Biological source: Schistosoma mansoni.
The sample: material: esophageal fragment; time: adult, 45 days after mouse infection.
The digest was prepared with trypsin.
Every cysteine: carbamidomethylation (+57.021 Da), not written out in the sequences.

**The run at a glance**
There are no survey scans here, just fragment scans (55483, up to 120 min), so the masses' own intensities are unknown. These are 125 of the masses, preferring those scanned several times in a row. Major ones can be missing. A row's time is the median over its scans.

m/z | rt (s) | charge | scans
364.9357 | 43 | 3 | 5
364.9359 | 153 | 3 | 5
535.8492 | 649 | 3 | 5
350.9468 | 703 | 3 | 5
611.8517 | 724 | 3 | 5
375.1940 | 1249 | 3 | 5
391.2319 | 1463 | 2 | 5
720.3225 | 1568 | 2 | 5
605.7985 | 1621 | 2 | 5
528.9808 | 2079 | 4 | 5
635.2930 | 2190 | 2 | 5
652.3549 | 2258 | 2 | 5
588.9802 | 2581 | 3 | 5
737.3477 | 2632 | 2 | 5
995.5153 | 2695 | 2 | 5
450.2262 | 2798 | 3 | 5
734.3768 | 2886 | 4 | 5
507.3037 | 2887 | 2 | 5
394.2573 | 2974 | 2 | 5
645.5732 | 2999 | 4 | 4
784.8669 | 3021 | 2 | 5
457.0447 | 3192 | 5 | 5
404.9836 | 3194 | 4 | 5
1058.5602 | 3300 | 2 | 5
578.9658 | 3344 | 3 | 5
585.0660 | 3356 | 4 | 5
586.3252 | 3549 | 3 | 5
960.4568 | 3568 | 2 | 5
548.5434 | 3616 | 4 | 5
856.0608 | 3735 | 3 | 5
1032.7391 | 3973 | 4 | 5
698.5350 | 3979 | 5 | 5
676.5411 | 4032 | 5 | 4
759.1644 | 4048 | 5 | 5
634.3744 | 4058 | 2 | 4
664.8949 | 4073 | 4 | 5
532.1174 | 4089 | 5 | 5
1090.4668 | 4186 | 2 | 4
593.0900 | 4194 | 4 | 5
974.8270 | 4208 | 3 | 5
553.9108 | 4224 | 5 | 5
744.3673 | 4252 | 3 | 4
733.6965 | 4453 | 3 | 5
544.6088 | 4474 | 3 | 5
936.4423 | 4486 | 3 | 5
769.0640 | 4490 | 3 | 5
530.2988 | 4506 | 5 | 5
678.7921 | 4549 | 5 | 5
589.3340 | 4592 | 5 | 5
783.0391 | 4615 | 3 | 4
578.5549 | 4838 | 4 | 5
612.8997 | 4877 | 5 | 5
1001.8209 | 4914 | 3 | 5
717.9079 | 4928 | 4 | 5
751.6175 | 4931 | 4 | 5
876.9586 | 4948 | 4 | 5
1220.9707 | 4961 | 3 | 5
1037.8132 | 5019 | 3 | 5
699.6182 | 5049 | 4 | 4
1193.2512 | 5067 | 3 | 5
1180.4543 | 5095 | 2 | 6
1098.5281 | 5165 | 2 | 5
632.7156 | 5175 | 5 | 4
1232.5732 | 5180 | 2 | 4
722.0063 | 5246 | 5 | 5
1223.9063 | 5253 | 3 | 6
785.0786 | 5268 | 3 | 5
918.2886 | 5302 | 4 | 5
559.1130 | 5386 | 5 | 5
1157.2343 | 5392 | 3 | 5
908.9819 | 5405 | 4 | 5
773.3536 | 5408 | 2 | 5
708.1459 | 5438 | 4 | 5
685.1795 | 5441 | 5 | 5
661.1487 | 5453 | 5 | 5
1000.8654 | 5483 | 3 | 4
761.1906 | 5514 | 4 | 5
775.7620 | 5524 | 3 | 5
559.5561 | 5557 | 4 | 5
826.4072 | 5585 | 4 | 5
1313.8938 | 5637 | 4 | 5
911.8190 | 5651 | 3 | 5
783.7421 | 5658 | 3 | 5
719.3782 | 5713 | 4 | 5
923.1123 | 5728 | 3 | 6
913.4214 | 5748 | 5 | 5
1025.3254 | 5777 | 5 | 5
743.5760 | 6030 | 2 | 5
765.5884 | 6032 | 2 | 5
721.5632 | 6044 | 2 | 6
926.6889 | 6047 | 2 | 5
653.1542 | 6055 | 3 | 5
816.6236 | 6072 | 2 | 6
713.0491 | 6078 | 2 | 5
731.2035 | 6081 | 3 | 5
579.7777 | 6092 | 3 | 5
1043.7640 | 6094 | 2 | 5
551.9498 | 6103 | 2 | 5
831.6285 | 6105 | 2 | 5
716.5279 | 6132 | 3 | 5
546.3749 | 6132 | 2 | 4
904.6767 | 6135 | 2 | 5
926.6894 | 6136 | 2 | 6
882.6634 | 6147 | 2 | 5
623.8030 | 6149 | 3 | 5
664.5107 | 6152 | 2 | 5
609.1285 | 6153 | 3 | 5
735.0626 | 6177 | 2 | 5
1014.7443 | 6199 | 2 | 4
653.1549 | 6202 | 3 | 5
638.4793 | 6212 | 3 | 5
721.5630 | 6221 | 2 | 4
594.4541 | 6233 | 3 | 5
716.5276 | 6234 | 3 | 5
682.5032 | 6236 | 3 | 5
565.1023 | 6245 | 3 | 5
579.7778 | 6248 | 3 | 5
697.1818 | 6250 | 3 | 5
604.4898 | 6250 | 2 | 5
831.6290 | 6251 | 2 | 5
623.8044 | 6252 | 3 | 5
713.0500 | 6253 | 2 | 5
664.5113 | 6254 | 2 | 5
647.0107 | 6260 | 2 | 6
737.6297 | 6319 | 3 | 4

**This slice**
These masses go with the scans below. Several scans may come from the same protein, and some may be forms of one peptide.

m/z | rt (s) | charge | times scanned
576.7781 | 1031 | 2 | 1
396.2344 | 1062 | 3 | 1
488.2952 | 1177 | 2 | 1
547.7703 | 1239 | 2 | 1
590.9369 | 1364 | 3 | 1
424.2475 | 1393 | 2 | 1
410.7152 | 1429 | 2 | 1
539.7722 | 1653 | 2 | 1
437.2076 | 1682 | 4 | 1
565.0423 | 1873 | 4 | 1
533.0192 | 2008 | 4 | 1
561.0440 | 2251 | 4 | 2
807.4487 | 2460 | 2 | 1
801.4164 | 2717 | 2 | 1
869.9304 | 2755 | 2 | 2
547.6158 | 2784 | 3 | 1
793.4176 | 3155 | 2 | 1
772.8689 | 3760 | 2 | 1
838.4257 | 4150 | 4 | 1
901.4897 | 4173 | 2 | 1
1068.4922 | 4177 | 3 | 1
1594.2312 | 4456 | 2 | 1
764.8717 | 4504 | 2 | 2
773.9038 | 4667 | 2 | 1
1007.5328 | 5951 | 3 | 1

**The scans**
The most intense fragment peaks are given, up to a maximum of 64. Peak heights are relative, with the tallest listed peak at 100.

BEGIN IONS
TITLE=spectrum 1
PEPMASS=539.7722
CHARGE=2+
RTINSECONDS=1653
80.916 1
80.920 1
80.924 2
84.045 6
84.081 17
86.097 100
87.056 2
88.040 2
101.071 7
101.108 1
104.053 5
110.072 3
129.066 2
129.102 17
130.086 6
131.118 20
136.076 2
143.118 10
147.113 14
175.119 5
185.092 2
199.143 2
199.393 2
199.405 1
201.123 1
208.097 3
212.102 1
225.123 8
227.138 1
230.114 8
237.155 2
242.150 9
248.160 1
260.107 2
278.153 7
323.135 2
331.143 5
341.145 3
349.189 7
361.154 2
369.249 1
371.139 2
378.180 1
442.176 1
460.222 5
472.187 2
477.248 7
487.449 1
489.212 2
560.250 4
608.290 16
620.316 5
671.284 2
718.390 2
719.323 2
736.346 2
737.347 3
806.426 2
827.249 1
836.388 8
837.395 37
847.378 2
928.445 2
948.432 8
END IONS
ID: IQTQMQAMK
Posterior probability: 0.99
Source protein: Calcium-transporting ATPase (A0A5K4F3X6)
Fragment matches: y1 147.113; y2 278.153; y3 349.189; y4 477.248; y5 608.290; y6 736.346; y7 837.395; b2 242.150; y1-18 129.102; y1-17 130.086; y4-17 460.222; y6-17 719.323; y8-17 948.432; b2-17 225.123; internal-QT-18 212.102; internal-QT 230.114; internal-QM 260.107; internal-MQA 331.143; internal-TQM 361.154; internal-QTQM 489.212; imm(Q-17) 84.045; imm(K-17) 84.081; imm(L/I) 86.097; imm(Q) 101.071; imm(K) 101.108; imm(M) 104.053

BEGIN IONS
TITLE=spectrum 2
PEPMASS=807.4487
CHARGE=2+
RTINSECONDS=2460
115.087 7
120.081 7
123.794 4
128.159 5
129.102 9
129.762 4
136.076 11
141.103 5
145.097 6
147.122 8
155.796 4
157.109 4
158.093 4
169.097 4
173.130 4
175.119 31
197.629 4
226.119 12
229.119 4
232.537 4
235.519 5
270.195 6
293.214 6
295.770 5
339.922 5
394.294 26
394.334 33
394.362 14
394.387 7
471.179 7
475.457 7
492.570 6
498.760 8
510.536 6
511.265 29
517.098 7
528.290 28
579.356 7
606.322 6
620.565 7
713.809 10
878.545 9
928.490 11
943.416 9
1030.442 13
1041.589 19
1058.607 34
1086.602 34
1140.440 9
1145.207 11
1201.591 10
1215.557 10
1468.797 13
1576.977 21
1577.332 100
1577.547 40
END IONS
ID: RINTFGANVIPQQR
Posterior probability: 0.60
Source protein: Calcium-transporting ATPase (A0A5K4F3X6), if the peptide is right
Fragment matches: y1 175.119; y4 528.290; b2 270.195; b10 1086.602; y1-18 157.109; y1-17 158.093; y4-17 511.265; a10 1058.607; imm(F) 120.081

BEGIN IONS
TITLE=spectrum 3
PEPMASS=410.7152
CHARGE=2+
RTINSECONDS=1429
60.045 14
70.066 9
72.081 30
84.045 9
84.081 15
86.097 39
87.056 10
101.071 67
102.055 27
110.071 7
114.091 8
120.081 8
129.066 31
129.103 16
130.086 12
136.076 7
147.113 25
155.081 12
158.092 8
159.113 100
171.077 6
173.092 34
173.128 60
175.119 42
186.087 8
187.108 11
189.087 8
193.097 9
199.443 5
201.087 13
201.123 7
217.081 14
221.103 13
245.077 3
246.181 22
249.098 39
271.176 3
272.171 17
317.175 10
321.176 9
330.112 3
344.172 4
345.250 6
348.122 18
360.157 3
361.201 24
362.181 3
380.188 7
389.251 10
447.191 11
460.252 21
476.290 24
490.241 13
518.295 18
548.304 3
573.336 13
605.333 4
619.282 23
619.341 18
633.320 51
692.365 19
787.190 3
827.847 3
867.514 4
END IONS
ID: GASEMVVK
Posterior probability: 0.99
Source protein: Calcium-transporting ATPase (A0A5K4F3X6)
Fragment matches: y1 147.113; y2 246.181; y3 345.250; y4 476.290; y5 605.333; y6 692.365; b2 129.066; y1-18 129.103; y1-17 130.086; a2 101.071; internal-SEM-18 330.112; internal-SEM 348.122; internal-EMV 360.157; internal-SEMV 447.191; imm(S) 60.045; imm(V) 72.081; imm(E-18) 84.045; imm(K-17) 84.081; imm(E) 102.055

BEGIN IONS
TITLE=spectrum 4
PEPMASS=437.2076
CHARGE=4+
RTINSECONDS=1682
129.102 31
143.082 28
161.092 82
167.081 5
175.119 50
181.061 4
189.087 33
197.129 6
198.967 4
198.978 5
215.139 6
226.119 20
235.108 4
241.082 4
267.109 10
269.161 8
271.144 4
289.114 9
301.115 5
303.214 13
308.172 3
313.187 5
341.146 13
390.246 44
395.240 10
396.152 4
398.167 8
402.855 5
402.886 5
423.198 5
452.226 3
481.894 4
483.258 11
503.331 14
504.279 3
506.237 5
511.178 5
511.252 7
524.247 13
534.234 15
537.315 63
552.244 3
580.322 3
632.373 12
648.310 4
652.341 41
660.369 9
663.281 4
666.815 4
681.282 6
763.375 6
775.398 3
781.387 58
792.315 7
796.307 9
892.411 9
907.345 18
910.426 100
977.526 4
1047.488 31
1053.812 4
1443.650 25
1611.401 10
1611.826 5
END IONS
ID: TSPQDGLHEEDFSKR
Posterior probability: 0.99
Source protein: Calcium-transporting ATPase (A0A5K4F3X6)
Fragment matches: y1 175.119; y2 303.214; y3 390.246; y4 537.315; y4^2 269.161; y5 652.341; y6 781.387; y7 910.426; y8 1047.488; y8^2 524.247; y11^2 666.815; b2 189.087; y6-18 763.375; y7-18 892.411; y12-17 1443.650; a2 161.092; internal-PQ 226.119; internal-FS 235.108; internal-HE 267.109; internal-QDG 301.115; internal-GLH 308.172; internal-PQD 341.146; internal-HEE 396.152; internal-PQDG 398.167; internal-DGLH 423.198; internal-HEED 511.178; internal-PQDGL 511.252; internal-PQDGLH 648.310

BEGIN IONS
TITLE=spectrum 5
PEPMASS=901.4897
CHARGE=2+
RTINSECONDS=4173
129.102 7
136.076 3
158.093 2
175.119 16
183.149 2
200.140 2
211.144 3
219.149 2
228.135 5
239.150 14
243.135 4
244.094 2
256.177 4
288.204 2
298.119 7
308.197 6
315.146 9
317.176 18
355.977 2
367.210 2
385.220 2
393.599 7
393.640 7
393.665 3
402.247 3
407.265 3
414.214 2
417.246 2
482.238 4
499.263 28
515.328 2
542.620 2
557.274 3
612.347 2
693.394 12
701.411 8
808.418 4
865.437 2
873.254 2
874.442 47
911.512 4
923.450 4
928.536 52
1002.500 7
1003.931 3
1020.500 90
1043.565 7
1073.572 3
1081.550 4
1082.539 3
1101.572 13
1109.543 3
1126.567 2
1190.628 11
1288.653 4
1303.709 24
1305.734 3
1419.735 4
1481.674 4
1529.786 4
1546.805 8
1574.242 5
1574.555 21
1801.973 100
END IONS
ID: VRQDLFDQVWINLR
Posterior probability: 0.99
Source protein: Calcium-transporting ATPase (A0A5K4F3X6)
Fragment matches: y1 175.119; y2 288.204; y3 402.247; y4 515.328; y5 701.411; y7 928.536; y8 1043.565; y9 1190.628; y10 1303.709; y12 1546.805; b2 256.177; b4 499.263; b5 612.347; b7 874.442; b8 1002.500; b9 1101.572; y1-17 158.093; y3-17 385.220; y7-17 911.512; y12-17 1529.786; b2-17 239.150; b3-17 367.210; b4-17 482.238; a9 1073.572; p 1801.973; internal-QV-28 200.140; internal-QV 228.135; internal-QD 244.094; internal-QVW 414.214

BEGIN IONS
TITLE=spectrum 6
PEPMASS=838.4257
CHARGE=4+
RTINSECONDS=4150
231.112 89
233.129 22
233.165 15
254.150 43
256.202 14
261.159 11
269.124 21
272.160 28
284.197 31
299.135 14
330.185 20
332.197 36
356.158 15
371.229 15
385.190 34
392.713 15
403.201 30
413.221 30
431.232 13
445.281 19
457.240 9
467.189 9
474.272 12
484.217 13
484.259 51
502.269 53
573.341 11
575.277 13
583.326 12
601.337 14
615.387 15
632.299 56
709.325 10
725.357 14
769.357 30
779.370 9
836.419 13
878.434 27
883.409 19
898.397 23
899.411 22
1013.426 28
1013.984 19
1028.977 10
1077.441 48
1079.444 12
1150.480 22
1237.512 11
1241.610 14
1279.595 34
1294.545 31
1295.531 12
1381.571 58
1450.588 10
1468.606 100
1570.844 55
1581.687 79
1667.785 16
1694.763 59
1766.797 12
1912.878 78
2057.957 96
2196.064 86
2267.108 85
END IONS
ID: MVVTAVGPNSQAGIIFALLSSGSHDEHGGGGQEK
Posterior probability: 0.90
Source protein: Calcium-transporting ATPase (A0A5K4F3X6)
Fragment matches: y6 575.277; y7 632.299; y8 769.357; y9 898.397; y10 1013.426; y11 1150.480; y12 1237.512; y13 1294.545; y14 1381.571; y15 1468.606; y16 1581.687; y17 1694.763; y18^2 883.409; y19 1912.878; y22 2196.064; y23 2267.108; y25^2 1241.610; b2 231.112; b3 330.185; b4 431.232; b5 502.269; b6 601.337; y15-18 1450.588; b4-18 413.221; b5-18 484.259; b6-18 583.326; a5 474.272; a6 573.341; internal-IF-28 233.165; internal-VGP 254.150; internal-IF 261.159; internal-GPN 269.124; internal-VTA 272.160; internal-GII 284.197; internal-PNS 299.135; internal-IFA 332.197; internal-GPNS 356.158; internal-VVTA 371.229; internal-IIFA 445.281

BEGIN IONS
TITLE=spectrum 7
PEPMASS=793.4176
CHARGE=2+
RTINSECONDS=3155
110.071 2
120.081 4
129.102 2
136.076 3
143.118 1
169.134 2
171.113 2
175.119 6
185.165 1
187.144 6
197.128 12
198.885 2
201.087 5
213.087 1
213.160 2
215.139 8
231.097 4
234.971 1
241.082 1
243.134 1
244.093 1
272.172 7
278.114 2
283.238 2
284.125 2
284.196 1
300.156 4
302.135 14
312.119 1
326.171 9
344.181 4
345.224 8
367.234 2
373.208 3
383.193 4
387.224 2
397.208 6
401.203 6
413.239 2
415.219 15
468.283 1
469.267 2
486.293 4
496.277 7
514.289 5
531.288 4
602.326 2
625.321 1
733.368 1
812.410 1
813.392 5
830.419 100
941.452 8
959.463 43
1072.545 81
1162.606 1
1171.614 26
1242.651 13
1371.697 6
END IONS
ID: LTEAVIEPMAGEGLR
Posterior probability: 0.99
Source protein: Calcium-transporting ATPase (A0A5K4F3X6)
Fragment matches: y1 175.119; y3 345.224; y5 531.288; y6 602.326; y7 733.368; y8 830.419; y9 959.463; y10 1072.545; y11 1171.614; y12 1242.651; y13 1371.697; b2 215.139; b3 344.181; b4 415.219; b5 514.289; y8-18 812.410; y8-17 813.392; y9-18 941.452; b2-18 197.128; b3-18 326.171; b4-18 397.208; b5-18 496.277; a2 187.144; a4 387.224; a5 486.293; internal-AV-28 143.118; internal-AV 171.113; internal-VI-28 185.165; internal-EA 201.087; internal-TE-18 213.087; internal-VI 213.160; internal-TE 231.097; internal-IE 243.134; internal-GEG 244.093; internal-TEA-18 284.125; internal-AVI 284.196; internal-EAV 300.156; internal-TEA 302.135; internal-TEAV 401.203; internal-EAVI 413.239

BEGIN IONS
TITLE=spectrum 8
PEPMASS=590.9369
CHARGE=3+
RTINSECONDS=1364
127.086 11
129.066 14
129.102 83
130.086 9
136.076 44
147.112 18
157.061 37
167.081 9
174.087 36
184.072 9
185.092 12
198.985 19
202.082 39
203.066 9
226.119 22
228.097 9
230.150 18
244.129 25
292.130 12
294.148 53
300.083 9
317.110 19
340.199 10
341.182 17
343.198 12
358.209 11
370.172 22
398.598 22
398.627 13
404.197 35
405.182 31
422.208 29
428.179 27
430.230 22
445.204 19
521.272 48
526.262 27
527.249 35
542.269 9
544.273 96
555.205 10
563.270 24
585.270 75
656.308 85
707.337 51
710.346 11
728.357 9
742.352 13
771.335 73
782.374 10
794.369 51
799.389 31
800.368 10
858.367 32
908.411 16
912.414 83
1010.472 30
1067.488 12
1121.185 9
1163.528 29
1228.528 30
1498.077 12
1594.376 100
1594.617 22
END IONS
ID: NSDKVPSANSDAYQM[+15.9949]K
Posterior probability: 0.99
Source protein: Calcium-transporting ATPase (A0A5K4F3X6)
Fragment matches: y1 147.112; y2 294.148; y3 422.208; y4 585.270; y5 656.308; y6 771.335; y7 858.367; b2 202.082; b3 317.110; b4 445.204; b5 544.273; b7 728.357; b8 799.389; y1-18 129.102; y1-17 130.086; y2-64 230.150; y3-64 358.209; y3-18 404.197; y3-17 405.182; y4-64 521.272; y6-64 707.337; y7-64 794.369; y8-64 908.411; y11-64 1163.528; b2-18 184.072; b3-17 300.083; b4-17 428.179; b5-18 526.262; b5-17 527.249; b7-18 710.346; b8-17 782.374; a2 174.087; internal-PS-18 167.081; internal-PS 185.092; internal-SD 203.066; internal-DK 244.129; internal-YQ 292.130; internal-DKV 343.198; internal-PSAN 370.172; internal-SDKV 430.230; imm(Y) 136.076

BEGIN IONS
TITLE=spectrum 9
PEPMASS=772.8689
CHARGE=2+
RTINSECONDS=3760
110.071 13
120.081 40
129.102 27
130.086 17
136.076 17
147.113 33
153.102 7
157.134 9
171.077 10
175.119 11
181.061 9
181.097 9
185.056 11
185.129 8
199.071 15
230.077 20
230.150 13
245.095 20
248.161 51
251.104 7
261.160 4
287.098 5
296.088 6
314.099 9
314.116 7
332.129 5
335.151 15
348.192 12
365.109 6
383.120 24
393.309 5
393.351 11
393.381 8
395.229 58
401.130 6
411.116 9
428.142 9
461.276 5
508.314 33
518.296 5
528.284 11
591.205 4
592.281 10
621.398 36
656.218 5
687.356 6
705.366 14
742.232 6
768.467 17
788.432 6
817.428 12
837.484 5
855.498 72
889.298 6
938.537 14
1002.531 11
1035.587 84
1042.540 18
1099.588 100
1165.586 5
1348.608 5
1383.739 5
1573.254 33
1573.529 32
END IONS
ID: ESDNPM[+15.9949]SFLLFTK
Posterior probability: 0.99
Source protein: Calcium-transporting ATPase (A0A5K4F3X6)
Fragment matches: y1 147.113; y2 248.161; y3 395.229; y4 508.314; y5 621.398; y6 768.467; y7 855.498; y8 1002.531; y9 1099.588; y1-18 129.102; y1-17 130.086; y2-18 230.150; y7-18 837.484; y8-64 938.537; y9-64 1035.587; b2-18 199.071; b3-18 314.099; b4-18 428.142; internal-DN 230.077; internal-PM[+15.9949] 245.095; internal-FL 261.160; internal-PM[+15.9949]S-18 314.116; internal-PM[+15.9949]S 332.129; internal-SFL 348.192; internal-SFLL 461.276; internal-PM[+15.9949]SFL 592.281; internal-PM[+15.9949]SFLL 705.366; imm(F) 120.081

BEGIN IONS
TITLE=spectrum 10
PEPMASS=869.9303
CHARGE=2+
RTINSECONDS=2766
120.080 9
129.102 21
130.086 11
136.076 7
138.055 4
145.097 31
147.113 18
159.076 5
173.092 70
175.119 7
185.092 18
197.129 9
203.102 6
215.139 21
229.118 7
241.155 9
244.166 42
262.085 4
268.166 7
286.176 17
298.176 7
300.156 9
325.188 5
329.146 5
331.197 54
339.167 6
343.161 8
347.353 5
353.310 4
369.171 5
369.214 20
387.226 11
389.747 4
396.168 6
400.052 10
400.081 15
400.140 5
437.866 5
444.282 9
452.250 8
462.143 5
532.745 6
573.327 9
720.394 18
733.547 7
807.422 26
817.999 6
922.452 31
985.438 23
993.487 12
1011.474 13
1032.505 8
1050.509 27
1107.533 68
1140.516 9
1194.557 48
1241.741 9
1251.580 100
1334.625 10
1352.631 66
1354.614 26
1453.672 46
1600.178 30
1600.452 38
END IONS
ID: TALTTGSGGADSFEISPK
Posterior probability: 0.99
Source protein: Calcium-transporting ATPase (A0A5K4F3X6)
Fragment matches: y1 147.113; y2 244.166; y3 331.197; y4 444.282; y5 573.327; y6 720.394; y7 807.422; y8 922.452; y9 993.487; y10 1050.509; y11 1107.533; y12 1194.557; y13 1251.580; y14 1352.631; y15 1453.672; b2 173.092; b3 286.176; b4 387.226; y1-18 129.102; y1-17 130.086; y10-18 1032.505; y14-18 1334.625; b3-18 268.166; b4-18 369.214; a2 145.097; internal-TG 159.076; internal-SP 185.092; internal-LT-18 197.129; internal-TT 203.102; internal-LT 215.139; internal-ISP 298.176; imm(F) 120.080

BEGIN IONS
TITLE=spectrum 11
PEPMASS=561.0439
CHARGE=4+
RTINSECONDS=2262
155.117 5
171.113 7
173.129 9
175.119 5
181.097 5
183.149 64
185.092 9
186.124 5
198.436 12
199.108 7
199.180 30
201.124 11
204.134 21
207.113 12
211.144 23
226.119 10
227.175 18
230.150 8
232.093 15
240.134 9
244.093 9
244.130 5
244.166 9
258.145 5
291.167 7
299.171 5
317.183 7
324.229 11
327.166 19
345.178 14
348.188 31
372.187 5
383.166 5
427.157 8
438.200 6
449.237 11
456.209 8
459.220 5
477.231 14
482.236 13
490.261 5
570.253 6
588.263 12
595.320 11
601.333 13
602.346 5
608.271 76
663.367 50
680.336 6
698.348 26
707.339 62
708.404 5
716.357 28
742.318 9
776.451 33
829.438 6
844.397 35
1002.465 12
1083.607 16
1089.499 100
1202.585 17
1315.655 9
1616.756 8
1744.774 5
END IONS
ID: KNETKDPILLSGTHVMEGSGK
Posterior probability: 0.99
Source protein: Calcium-transporting ATPase (A0A5K4F3X6)
Fragment matches: y2 204.134; y3 291.167; y4 348.188; y5 477.231; y6 608.271; y7 707.339; y8 844.397; y10 1002.465; y11 1089.499; y12 1202.585; b3 372.187; b5 601.333; b6 716.357; y2-18 186.124; y5-18 459.220; b2-17 226.119; b4-17 456.209; b6-18 698.348; internal-LS-28 173.129; internal-PI-28 183.149; internal-IL-28 199.180; internal-LS 201.124; internal-PI 211.144; internal-IL 227.175; internal-TK 230.150; internal-LSG-18 240.134; internal-NE 244.093; internal-KD 244.130; internal-LSG 258.145; internal-PIL 324.229; internal-TKD-18 327.166; internal-TKD 345.178; internal-SGTH 383.166

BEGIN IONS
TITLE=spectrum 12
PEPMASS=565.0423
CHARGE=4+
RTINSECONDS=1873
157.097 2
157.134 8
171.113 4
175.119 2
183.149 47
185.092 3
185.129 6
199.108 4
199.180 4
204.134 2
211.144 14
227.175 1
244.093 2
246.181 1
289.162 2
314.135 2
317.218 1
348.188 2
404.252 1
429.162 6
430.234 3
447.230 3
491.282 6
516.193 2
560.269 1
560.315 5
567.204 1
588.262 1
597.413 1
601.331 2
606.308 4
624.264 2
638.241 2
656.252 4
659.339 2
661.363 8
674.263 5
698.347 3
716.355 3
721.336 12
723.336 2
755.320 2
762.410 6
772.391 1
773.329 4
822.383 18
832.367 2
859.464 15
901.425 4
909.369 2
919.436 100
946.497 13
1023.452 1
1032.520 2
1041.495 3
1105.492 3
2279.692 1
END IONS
Relative to scan 11, this peptide measures about 15.99 Da heavier. Recurring here: that scan's b5, b6, y2 and y4. Moved by the same mass: scan 11's y6 to 624.264, y7 to 723.336, y11 to 1105.492.
ID: KNETKDPILLSGTHVM[+15.9949]EGSGK
Posterior probability: 0.90
Source protein: Calcium-transporting ATPase (A0A5K4F3X6)
Fragment matches: y2 204.134; y4 348.188; y6 624.264; y7 723.336; y11 1105.492; b5 601.331; b6 716.355; y6-64 560.269; y7-64 659.339; y11-64 1041.495; b6-18 698.347
Probably mixed in: AISPTTINTGR/2 at m/z 565.81, with y1 175.119; b2 185.129; y4 447.230; y5 560.315; y6 661.363; y7 762.410; y8 859.464; y9 946.497

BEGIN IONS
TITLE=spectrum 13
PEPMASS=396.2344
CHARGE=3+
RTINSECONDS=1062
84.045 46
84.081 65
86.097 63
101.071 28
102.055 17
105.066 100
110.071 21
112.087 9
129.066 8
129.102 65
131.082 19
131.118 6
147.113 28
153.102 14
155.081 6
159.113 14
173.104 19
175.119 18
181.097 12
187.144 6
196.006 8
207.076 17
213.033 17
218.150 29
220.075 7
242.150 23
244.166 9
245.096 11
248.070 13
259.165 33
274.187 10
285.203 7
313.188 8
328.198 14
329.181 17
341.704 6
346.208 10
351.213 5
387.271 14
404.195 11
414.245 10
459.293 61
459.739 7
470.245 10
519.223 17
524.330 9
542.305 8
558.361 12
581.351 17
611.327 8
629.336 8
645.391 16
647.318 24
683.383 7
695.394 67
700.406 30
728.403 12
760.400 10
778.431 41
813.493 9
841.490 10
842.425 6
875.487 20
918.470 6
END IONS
ID: RKEQSVLQAK
Posterior probability: 0.99
Source protein: Calcium-transporting ATPase (A0A5K4F3X6)
Fragment matches: y1 147.113; y2 218.150; y3 346.208; y4 459.293; y5 558.361; y6 645.391; b2 285.203; b3 414.245; b4 542.305; b5 629.336; b6 728.403; b7 841.490; y1-18 129.102; y3-18 328.198; y3-17 329.181; b5-18 611.327; a6 700.406; a7 813.493; internal-LQA 313.188; imm(E-18) 84.045; imm(K-17) 84.081; imm(L/I) 86.097; imm(Q) 101.071; imm(E) 102.055; imm(R-17) 112.087
Probably mixed in: SCPM[+15.9949]NGHIVR/3 at m/z 396.19, with y1 175.119; b2 248.070; y2 274.187; y3 387.271; y4 524.330; y5 581.351; y6 695.394; y7 842.425

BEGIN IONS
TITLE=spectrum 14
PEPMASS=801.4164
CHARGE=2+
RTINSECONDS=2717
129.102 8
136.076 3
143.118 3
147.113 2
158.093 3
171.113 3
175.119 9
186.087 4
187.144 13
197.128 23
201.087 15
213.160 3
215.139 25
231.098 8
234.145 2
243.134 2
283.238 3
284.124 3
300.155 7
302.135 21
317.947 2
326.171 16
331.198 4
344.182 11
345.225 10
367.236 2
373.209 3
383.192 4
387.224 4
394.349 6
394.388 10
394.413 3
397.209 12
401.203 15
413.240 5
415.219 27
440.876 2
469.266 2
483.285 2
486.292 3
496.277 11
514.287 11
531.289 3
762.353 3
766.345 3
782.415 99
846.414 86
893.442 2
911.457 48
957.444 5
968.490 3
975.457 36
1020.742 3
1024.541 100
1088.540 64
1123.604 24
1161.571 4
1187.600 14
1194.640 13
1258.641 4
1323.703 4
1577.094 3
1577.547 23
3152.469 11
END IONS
Relative to scan 7, the neutral mass is about 16.00 Da heavier. Shared peaks include that scan's b2, b3, b4, b5, y1, y3 and y5. Shifted by that mass: that scan's y8 to 846.414, y9 to 975.457, y10 to 1088.540, y11 to 1187.600, y12 to 1258.641.
ID: LTEAVIEPM[+15.9949]AGEGLR
Posterior probability: 0.99
Source protein: Calcium-transporting ATPase (A0A5K4F3X6)
Fragment matches: y1 175.119; y3 345.225; y5 531.289; y8 846.414; y9 975.457; y10 1088.540; y11 1187.600; y12 1258.641; b2 215.139; b3 344.182; b4 415.219; b5 514.287; y1-17 158.093; y8-64 782.415; y9-64 911.457; y9-18 957.444; y10-64 1024.541; y11-64 1123.604; y12-64 1194.640; b2-18 197.128; b3-18 326.171; b4-18 397.209; b5-18 496.277; a2 187.144; a4 387.224; a5 486.292; internal-AV-28 143.118; internal-AV 171.113; internal-EA 201.087; internal-VI 213.160; internal-TE 231.098; internal-IE 243.134; internal-TEA-18 284.124; internal-EAV 300.155; internal-TEA 302.135; internal-TEAV 401.203; internal-EAVI 413.240

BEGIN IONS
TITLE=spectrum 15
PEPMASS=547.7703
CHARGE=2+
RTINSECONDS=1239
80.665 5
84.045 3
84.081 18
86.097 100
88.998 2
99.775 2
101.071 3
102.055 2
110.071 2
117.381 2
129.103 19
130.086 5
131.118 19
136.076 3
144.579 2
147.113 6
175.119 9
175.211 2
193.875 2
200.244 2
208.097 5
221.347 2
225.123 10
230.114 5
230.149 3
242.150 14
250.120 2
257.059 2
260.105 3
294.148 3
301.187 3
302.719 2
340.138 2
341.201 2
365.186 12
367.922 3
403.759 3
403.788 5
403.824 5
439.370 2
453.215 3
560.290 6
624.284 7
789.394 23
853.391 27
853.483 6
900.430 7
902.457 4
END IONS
Against scan 1, this peptide measures about 16.00 Da heavier. Shared peaks include scan 1's b2 and y1. Moved by the same mass: scan 1's y2 to 294.148, y3 to 365.186, y5 to 624.284, y7 to 853.391.
ID: IQTQMQAM[+15.9949]K
Posterior probability: 0.99
Source protein: Calcium-transporting ATPase (A0A5K4F3X6)
Fragment matches: y1 147.113; y2 294.148; y3 365.186; y5 624.284; y7 853.391; b2 242.150; y1-18 129.103; y1-17 130.086; y2-64 230.149; y3-64 301.187; y5-64 560.290; y7-64 789.394; b2-17 225.123; internal-QT 230.114; internal-QM 260.105; imm(Q-17) 84.045; imm(K-17) 84.081; imm(L/I) 86.097; imm(Q) 101.071

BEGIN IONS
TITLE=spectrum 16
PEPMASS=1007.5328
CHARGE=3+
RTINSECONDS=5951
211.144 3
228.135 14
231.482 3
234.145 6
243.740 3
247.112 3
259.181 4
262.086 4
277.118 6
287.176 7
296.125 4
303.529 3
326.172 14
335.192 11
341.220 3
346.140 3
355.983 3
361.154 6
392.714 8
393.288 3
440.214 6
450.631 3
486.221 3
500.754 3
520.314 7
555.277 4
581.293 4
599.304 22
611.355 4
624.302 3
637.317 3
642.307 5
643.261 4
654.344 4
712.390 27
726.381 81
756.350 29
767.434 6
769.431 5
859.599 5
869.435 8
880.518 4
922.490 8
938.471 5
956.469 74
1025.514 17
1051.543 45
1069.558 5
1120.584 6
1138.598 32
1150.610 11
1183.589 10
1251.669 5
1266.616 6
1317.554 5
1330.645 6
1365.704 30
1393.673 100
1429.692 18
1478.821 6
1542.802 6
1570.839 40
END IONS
ID: IPTASELPESIINLIVM[+15.9949]NISINSGYTSK
Posterior probability: 0.99
Source protein: Calcium-transporting ATPase (A0A5K4F3X6)
Fragment matches: y2 234.145; y3 335.192; y5 555.277; y6 642.307; y7 756.350; y8 869.435; y9 956.469; y10 1069.558; y11 1183.589; y12 1330.645; y13 1429.692; y14 1542.802; b2 211.144; b6 599.304; b7 712.390; b9 938.471; b10 1025.514; b11 1138.598; b12 1251.669; b13 1365.704; b14 1478.821; y6-18 624.302; y10-18 1051.543; b6-18 581.293; b11-18 1120.584; internal-IN 228.135; internal-VM[+15.9949] 247.112; internal-M[+15.9949]N 262.086; internal-IIN 341.220; internal-VM[+15.9949]N 361.154; internal-PTASE 486.221; internal-PESIIN 654.344

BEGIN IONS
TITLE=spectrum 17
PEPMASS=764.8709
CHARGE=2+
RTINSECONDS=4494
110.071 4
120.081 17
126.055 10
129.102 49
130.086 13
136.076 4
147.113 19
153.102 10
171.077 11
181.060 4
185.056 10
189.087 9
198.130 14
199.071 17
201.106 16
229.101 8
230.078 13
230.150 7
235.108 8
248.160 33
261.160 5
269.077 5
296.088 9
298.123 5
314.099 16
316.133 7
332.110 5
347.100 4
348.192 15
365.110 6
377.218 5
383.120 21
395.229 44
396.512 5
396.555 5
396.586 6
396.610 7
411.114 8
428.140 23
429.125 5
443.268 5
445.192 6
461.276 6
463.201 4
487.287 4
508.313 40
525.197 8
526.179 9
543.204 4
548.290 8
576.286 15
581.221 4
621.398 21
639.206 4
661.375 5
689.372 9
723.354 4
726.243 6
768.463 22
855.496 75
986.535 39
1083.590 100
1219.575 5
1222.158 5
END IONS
Compared with scan 9, the neutral mass is about 16.00 Da lighter. Shared peaks include scan 9's y1, y2, y3, y4, y5, y6 and y7. Shifted by that mass: scan 9's y8 to 986.535, y9 to 1083.590.
ID: ESDNPMSFLLFTK
Posterior probability: 0.99
Source protein: Calcium-transporting ATPase (A0A5K4F3X6)
Fragment matches: y1 147.113; y2 248.160; y3 395.229; y4 508.313; y5 621.398; y6 768.463; y7 855.496; y8 986.535; y9 1083.590; b3 332.110; b5 543.204; y1-18 129.102; y1-17 130.086; y2-18 230.150; y3-18 377.218; b2-18 199.071; b3-18 314.099; b4-18 428.140; b4-17 429.125; b5-18 525.197; b5-17 526.179; a2 189.087; internal-PM-28 201.106; internal-PM 229.101; internal-DN 230.078; internal-SF 235.108; internal-FL 261.160; internal-PMS-18 298.123; internal-PMS 316.133; internal-SFL 348.192; internal-SFLL 461.276; internal-PMSF 463.201; internal-PMSFL 576.286; internal-PMSFLL 689.372; imm(F) 120.081

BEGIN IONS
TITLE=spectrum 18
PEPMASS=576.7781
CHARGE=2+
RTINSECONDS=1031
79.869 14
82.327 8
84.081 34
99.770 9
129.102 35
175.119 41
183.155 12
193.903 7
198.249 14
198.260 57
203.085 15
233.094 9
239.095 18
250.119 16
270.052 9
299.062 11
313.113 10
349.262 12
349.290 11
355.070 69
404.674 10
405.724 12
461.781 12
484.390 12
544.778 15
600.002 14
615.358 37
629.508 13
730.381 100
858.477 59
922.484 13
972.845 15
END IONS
ID: M[+15.9949]M[+15.9949]KDNNLVR
Posterior probability: 0.75
Source protein: Calcium-transporting ATPase (A0A5K4F3X6), if the peptide is right
Fragment matches: y1 175.119; y5 615.358; y6 730.381; y7 858.477; p-64^2 544.778; imm(K-17) 84.081

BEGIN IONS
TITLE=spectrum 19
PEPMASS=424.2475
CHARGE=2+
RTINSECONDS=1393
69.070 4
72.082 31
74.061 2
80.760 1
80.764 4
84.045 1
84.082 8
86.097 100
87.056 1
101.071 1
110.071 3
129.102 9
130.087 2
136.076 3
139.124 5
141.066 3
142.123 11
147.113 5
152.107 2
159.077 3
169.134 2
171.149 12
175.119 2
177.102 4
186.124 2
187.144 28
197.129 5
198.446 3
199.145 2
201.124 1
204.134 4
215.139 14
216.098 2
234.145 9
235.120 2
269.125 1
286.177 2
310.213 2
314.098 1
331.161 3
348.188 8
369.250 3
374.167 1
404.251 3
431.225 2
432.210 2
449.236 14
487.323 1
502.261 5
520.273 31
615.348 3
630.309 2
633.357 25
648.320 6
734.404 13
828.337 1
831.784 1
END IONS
ID: ITIATNSK
Posterior probability: 0.99
Source protein: Calcium-transporting ATPase (A0A5K4F3X6)
Fragment matches: y1 147.113; y2 234.145; y3 348.188; y4 449.236; y5 520.273; y6 633.357; y7 734.404; b2 215.139; y1-18 129.102; y1-17 130.087; y3-17 331.161; y4-18 431.225; y4-17 432.210; y5-18 502.261; y6-18 615.348; b2-18 197.129; b3-18 310.213; a2 187.144; internal-TN 216.098; internal-TIA 286.177; internal-ATNS 374.167; imm(T) 74.061; imm(K-17) 84.082; imm(L/I) 86.097; imm(N) 87.056

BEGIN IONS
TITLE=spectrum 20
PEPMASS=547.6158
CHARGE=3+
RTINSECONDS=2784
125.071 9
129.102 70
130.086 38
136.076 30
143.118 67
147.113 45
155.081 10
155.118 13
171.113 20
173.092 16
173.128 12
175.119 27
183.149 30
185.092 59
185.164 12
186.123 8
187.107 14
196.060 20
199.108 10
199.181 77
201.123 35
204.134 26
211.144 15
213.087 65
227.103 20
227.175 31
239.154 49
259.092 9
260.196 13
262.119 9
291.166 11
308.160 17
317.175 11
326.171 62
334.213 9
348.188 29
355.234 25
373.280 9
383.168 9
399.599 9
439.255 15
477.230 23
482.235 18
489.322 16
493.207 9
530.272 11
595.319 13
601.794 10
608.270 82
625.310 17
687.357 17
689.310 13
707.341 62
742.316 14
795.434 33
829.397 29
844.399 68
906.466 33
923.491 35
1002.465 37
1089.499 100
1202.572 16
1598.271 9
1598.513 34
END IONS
Against scan 11, the neutral mass is about 600.32 Da lighter. Recurring here: that scan's y4, y5, y6, y7, y8, y10, y11 and y12.
ID: DPILLSGTHVMEGSGK
Posterior probability: 0.99
Source protein: Calcium-transporting ATPase (A0A5K4F3X6)
Fragment matches: y1 147.113; y2 204.134; y3 291.166; y4 348.188; y5 477.230; y6 608.270; y7 707.341; y8 844.399; y10 1002.465; y11 1089.499; y12 1202.572; y12^2 601.794; b2 213.087; b3 326.171; b4 439.255; y1-18 129.102; y1-17 130.086; y2-18 186.123; y2-17 187.107; b3-18 308.160; a2 185.092; internal-LS-28 173.128; internal-PI-28 183.149; internal-IL-28 199.181; internal-LS 201.123; internal-PI 211.144; internal-IL 227.175; internal-SGTH 383.168

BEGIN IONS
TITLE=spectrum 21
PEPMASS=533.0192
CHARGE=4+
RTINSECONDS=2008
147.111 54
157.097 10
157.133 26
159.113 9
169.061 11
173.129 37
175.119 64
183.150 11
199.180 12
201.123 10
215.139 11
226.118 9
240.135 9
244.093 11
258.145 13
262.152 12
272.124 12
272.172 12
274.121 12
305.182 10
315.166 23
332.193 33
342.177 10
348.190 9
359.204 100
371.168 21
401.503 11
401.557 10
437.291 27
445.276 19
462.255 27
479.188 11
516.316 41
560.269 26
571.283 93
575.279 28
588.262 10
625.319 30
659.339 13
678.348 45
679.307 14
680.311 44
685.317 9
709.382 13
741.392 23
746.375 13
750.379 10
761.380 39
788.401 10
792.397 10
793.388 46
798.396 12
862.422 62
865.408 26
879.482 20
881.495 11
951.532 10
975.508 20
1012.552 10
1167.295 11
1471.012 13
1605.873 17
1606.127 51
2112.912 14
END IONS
ID: NETKDPILLSGTHVM[+15.9949]EGSGK
Posterior probability: 0.90
Source protein: Calcium-transporting ATPase (A0A5K4F3X6)
Fragment matches: y1 147.111; y4 348.190; b2 244.093; b5 588.262; b6 685.317; b7 798.396; y7-64 659.339; a5 560.269
Probably mixed in: GDVLCVDASK/2 at m/z 532.26, with b3 272.124; y3 305.182; y6 679.307; y7 792.397

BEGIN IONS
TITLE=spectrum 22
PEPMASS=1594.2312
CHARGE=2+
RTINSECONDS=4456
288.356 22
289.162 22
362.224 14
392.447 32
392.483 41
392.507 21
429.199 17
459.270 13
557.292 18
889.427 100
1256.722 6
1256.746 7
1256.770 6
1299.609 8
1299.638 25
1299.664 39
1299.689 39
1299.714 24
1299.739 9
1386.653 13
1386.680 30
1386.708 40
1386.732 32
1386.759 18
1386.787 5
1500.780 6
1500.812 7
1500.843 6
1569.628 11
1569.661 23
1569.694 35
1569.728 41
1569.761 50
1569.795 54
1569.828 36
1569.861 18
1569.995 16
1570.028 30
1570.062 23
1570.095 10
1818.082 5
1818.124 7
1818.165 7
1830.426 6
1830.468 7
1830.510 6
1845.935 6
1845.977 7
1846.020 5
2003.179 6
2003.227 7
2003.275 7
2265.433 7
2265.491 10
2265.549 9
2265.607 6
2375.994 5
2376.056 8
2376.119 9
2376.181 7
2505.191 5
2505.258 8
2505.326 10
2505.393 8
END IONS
ID: DAIEVGEVDEEEEDEISPLSLGGANMGIGGR
Posterior probability: 0.60
Source protein: Calcium-transporting ATPase (A0A5K4F3X6), if the peptide is right
Fragment matches: y3 289.162; y5 459.270; y10 889.427; y14 1299.689; y15 1386.708; b4 429.199

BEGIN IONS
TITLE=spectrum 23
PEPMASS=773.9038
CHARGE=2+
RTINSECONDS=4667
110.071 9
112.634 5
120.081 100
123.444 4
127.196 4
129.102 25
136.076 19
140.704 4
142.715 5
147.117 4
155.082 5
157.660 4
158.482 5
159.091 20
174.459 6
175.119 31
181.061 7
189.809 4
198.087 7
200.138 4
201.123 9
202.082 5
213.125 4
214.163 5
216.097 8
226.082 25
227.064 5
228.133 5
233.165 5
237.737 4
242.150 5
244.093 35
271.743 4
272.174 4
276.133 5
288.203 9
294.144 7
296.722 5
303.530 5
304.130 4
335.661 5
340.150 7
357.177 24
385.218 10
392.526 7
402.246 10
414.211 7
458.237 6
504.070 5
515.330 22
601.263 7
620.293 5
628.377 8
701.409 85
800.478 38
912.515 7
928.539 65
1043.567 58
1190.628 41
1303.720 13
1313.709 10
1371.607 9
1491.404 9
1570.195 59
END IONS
Against scan 5, this peptide measures about 255.17 Da lighter. The peaks in common include that scan's y2, y3, y4, y5, y7, y8, y9 and y10. Moved by the same mass: that scan's b4 to 244.093 (b2 here), b5 to 357.177 (b3 here).
ID: QDLFDQVWINLR
Posterior probability: 0.99
Source protein: Calcium-transporting ATPase (A0A5K4F3X6)
Fragment matches: y1 175.119; y2 288.203; y3 402.246; y4 515.330; y5 701.409; y6 800.478; y7 928.539; y8 1043.567; y9 1190.628; y10 1303.720; b2 244.093; b3 357.177; y3-17 385.218; b2-18 226.082; b2-17 227.064; b3-17 340.150; b5-18 601.263; a2 216.097; internal-QV-28 200.138; internal-QV 228.133; internal-QVW 414.211; imm(F) 120.081; imm(W) 159.091

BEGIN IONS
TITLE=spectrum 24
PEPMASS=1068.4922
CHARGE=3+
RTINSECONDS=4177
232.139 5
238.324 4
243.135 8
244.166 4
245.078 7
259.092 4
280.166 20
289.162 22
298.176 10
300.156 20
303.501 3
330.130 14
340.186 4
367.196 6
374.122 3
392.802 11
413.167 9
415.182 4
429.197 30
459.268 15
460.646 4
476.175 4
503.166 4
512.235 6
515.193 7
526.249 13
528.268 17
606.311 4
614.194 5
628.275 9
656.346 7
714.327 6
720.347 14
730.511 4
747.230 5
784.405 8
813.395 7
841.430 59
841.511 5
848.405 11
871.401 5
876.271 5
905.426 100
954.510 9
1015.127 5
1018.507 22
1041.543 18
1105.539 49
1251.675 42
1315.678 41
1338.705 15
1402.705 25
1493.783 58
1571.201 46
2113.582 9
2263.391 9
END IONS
ID: DAIEVGEVDEEEEDEISPLSLGGANM[+15.9949]GIGGR
Posterior probability: 0.99
Source protein: Calcium-transporting ATPase (A0A5K4F3X6)
Fragment matches: y2 232.139; y3 289.162; y5 459.268; y6 606.311; y7 720.347; y9 848.405; y10 905.426; y11 1018.507; y12 1105.539; y14 1315.678; y15 1402.705; b3 300.156; b4 429.197; b5 528.268; b7 714.327; b8 813.395; y7-64 656.346; y9-64 784.405; y10-64 841.430; y11-64 954.510; y12-64 1041.543; y14-64 1251.675; y15-64 1338.705; internal-IE 243.135; internal-DE 245.078; internal-EE 259.092; internal-ISP-18 280.166; internal-ISP 298.176; internal-DEE 374.122; internal-EVGE 415.182; internal-DEEE 503.166

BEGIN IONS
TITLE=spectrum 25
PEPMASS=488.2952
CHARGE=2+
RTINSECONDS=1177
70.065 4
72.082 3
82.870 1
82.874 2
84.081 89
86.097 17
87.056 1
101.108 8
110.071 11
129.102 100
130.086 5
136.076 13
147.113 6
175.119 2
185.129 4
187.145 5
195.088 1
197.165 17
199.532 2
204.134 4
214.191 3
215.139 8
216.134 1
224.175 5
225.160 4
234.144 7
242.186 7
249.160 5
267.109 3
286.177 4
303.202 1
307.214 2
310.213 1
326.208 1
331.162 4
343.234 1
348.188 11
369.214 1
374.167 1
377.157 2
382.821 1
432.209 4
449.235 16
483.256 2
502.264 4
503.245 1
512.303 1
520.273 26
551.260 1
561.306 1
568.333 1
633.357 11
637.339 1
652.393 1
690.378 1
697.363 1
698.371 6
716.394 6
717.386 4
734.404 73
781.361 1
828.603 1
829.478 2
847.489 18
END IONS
Relative to scan 19, the neutral mass is about 128.10 Da heavier. Shared peaks include scan 19's y1, y2, y3, y4, y5, y6 and y7. Shifted by that mass: scan 19's b2 to 343.234 (b3 here).
ID: KITIATNSK
Posterior probability: 0.99
Source protein: Calcium-transporting ATPase (A0A5K4F3X6)
Fragment matches: y1 147.113; y2 234.144; y3 348.188; y4 449.235; y5 520.273; y6 633.357; y7 734.404; y8 847.489; b2 242.186; b3 343.234; b8 829.478; y1-18 129.102; y1-17 130.086; y2-18 216.134; y3-17 331.162; y4-17 432.209; y5-18 502.264; y5-17 503.245; y7-18 716.394; b2-18 224.175; b2-17 225.160; b3-17 326.208; a1 101.108; a2 214.191; internal-IA 185.129; internal-IT-28 187.145; internal-IT 215.139; internal-TIA 286.177; internal-ATNS 374.167; imm(K-17) 84.081; imm(L/I) 86.097; imm(N) 87.056

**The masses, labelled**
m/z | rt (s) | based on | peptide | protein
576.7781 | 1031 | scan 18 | M[+15.9949]M[+15.9949]KDNNLVR (uncertain) | Calcium-transporting ATPase (A0A5K4F3X6), if the peptide is right
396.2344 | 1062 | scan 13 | RKEQSVLQAK | Calcium-transporting ATPase (A0A5K4F3X6)
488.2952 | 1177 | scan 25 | KITIATNSK | Calcium-transporting ATPase (A0A5K4F3X6)
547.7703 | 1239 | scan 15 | IQTQMQAM[+15.9949]K | Calcium-transporting ATPase (A0A5K4F3X6)
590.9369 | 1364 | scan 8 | NSDKVPSANSDAYQM[+15.9949]K | Calcium-transporting ATPase (A0A5K4F3X6)
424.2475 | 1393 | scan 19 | ITIATNSK | Calcium-transporting ATPase (A0A5K4F3X6)
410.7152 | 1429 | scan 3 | GASEMVVK | Calcium-transporting ATPase (A0A5K4F3X6)
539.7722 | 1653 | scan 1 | IQTQMQAMK | Calcium-transporting ATPase (A0A5K4F3X6)
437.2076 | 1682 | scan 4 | TSPQDGLHEEDFSKR | Calcium-transporting ATPase (A0A5K4F3X6)
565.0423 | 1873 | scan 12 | KNETKDPILLSGTHVM[+15.9949]EGSGK | Calcium-transporting ATPase (A0A5K4F3X6)
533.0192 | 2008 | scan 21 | NETKDPILLSGTHVM[+15.9949]EGSGK | Calcium-transporting ATPase (A0A5K4F3X6)
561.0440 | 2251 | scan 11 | KNETKDPILLSGTHVMEGSGK | Calcium-transporting ATPase (A0A5K4F3X6)
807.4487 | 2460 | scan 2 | RINTFGANVIPQQR (uncertain) | Calcium-transporting ATPase (A0A5K4F3X6), if the peptide is right
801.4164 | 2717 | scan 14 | LTEAVIEPM[+15.9949]AGEGLR | Calcium-transporting ATPase (A0A5K4F3X6)
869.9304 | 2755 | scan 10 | TALTTGSGGADSFEISPK | Calcium-transporting ATPase (A0A5K4F3X6)
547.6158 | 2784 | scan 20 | DPILLSGTHVMEGSGK | Calcium-transporting ATPase (A0A5K4F3X6)
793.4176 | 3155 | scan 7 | LTEAVIEPMAGEGLR | Calcium-transporting ATPase (A0A5K4F3X6)
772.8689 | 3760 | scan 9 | ESDNPM[+15.9949]SFLLFTK | Calcium-transporting ATPase (A0A5K4F3X6)
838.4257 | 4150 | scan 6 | MVVTAVGPNSQAGIIFALLSSGSHDEHGGGGQEK | Calcium-transporting ATPase (A0A5K4F3X6)
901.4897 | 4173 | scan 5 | VRQDLFDQVWINLR | Calcium-transporting ATPase (A0A5K4F3X6)
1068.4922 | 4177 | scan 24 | DAIEVGEVDEEEEDEISPLSLGGANM[+15.9949]GIGGR | Calcium-transporting ATPase (A0A5K4F3X6)
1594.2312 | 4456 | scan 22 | DAIEVGEVDEEEEDEISPLSLGGANMGIGGR (uncertain) | Calcium-transporting ATPase (A0A5K4F3X6), if the peptide is right
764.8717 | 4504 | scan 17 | ESDNPMSFLLFTK | Calcium-transporting ATPase (A0A5K4F3X6)
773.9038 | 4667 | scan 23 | QDLFDQVWINLR | Calcium-transporting ATPase (A0A5K4F3X6)
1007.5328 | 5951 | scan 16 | IPTASELPESIINLIVM[+15.9949]NISINSGYTSK | Calcium-transporting ATPase (A0A5K4F3X6)

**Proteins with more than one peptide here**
- Scans 1, 3, 4, 5, 6, 7, 8, 9, 10, 11, 12, 13, 14, 15, 16, 17, 19, 20, 21, 23, 24 and 25: 18 peptides of Calcium-transporting ATPase (A0A5K4F3X6). These scans cover residues 10-27, 60-74, 237-291, 308-323, 346-355, 487-514, 578-598, 621-635, 643-651, 751-764, 1093-1123 and 1133-1141 of its 1186 residues. Scans 2, 18 and 22 may belong here too.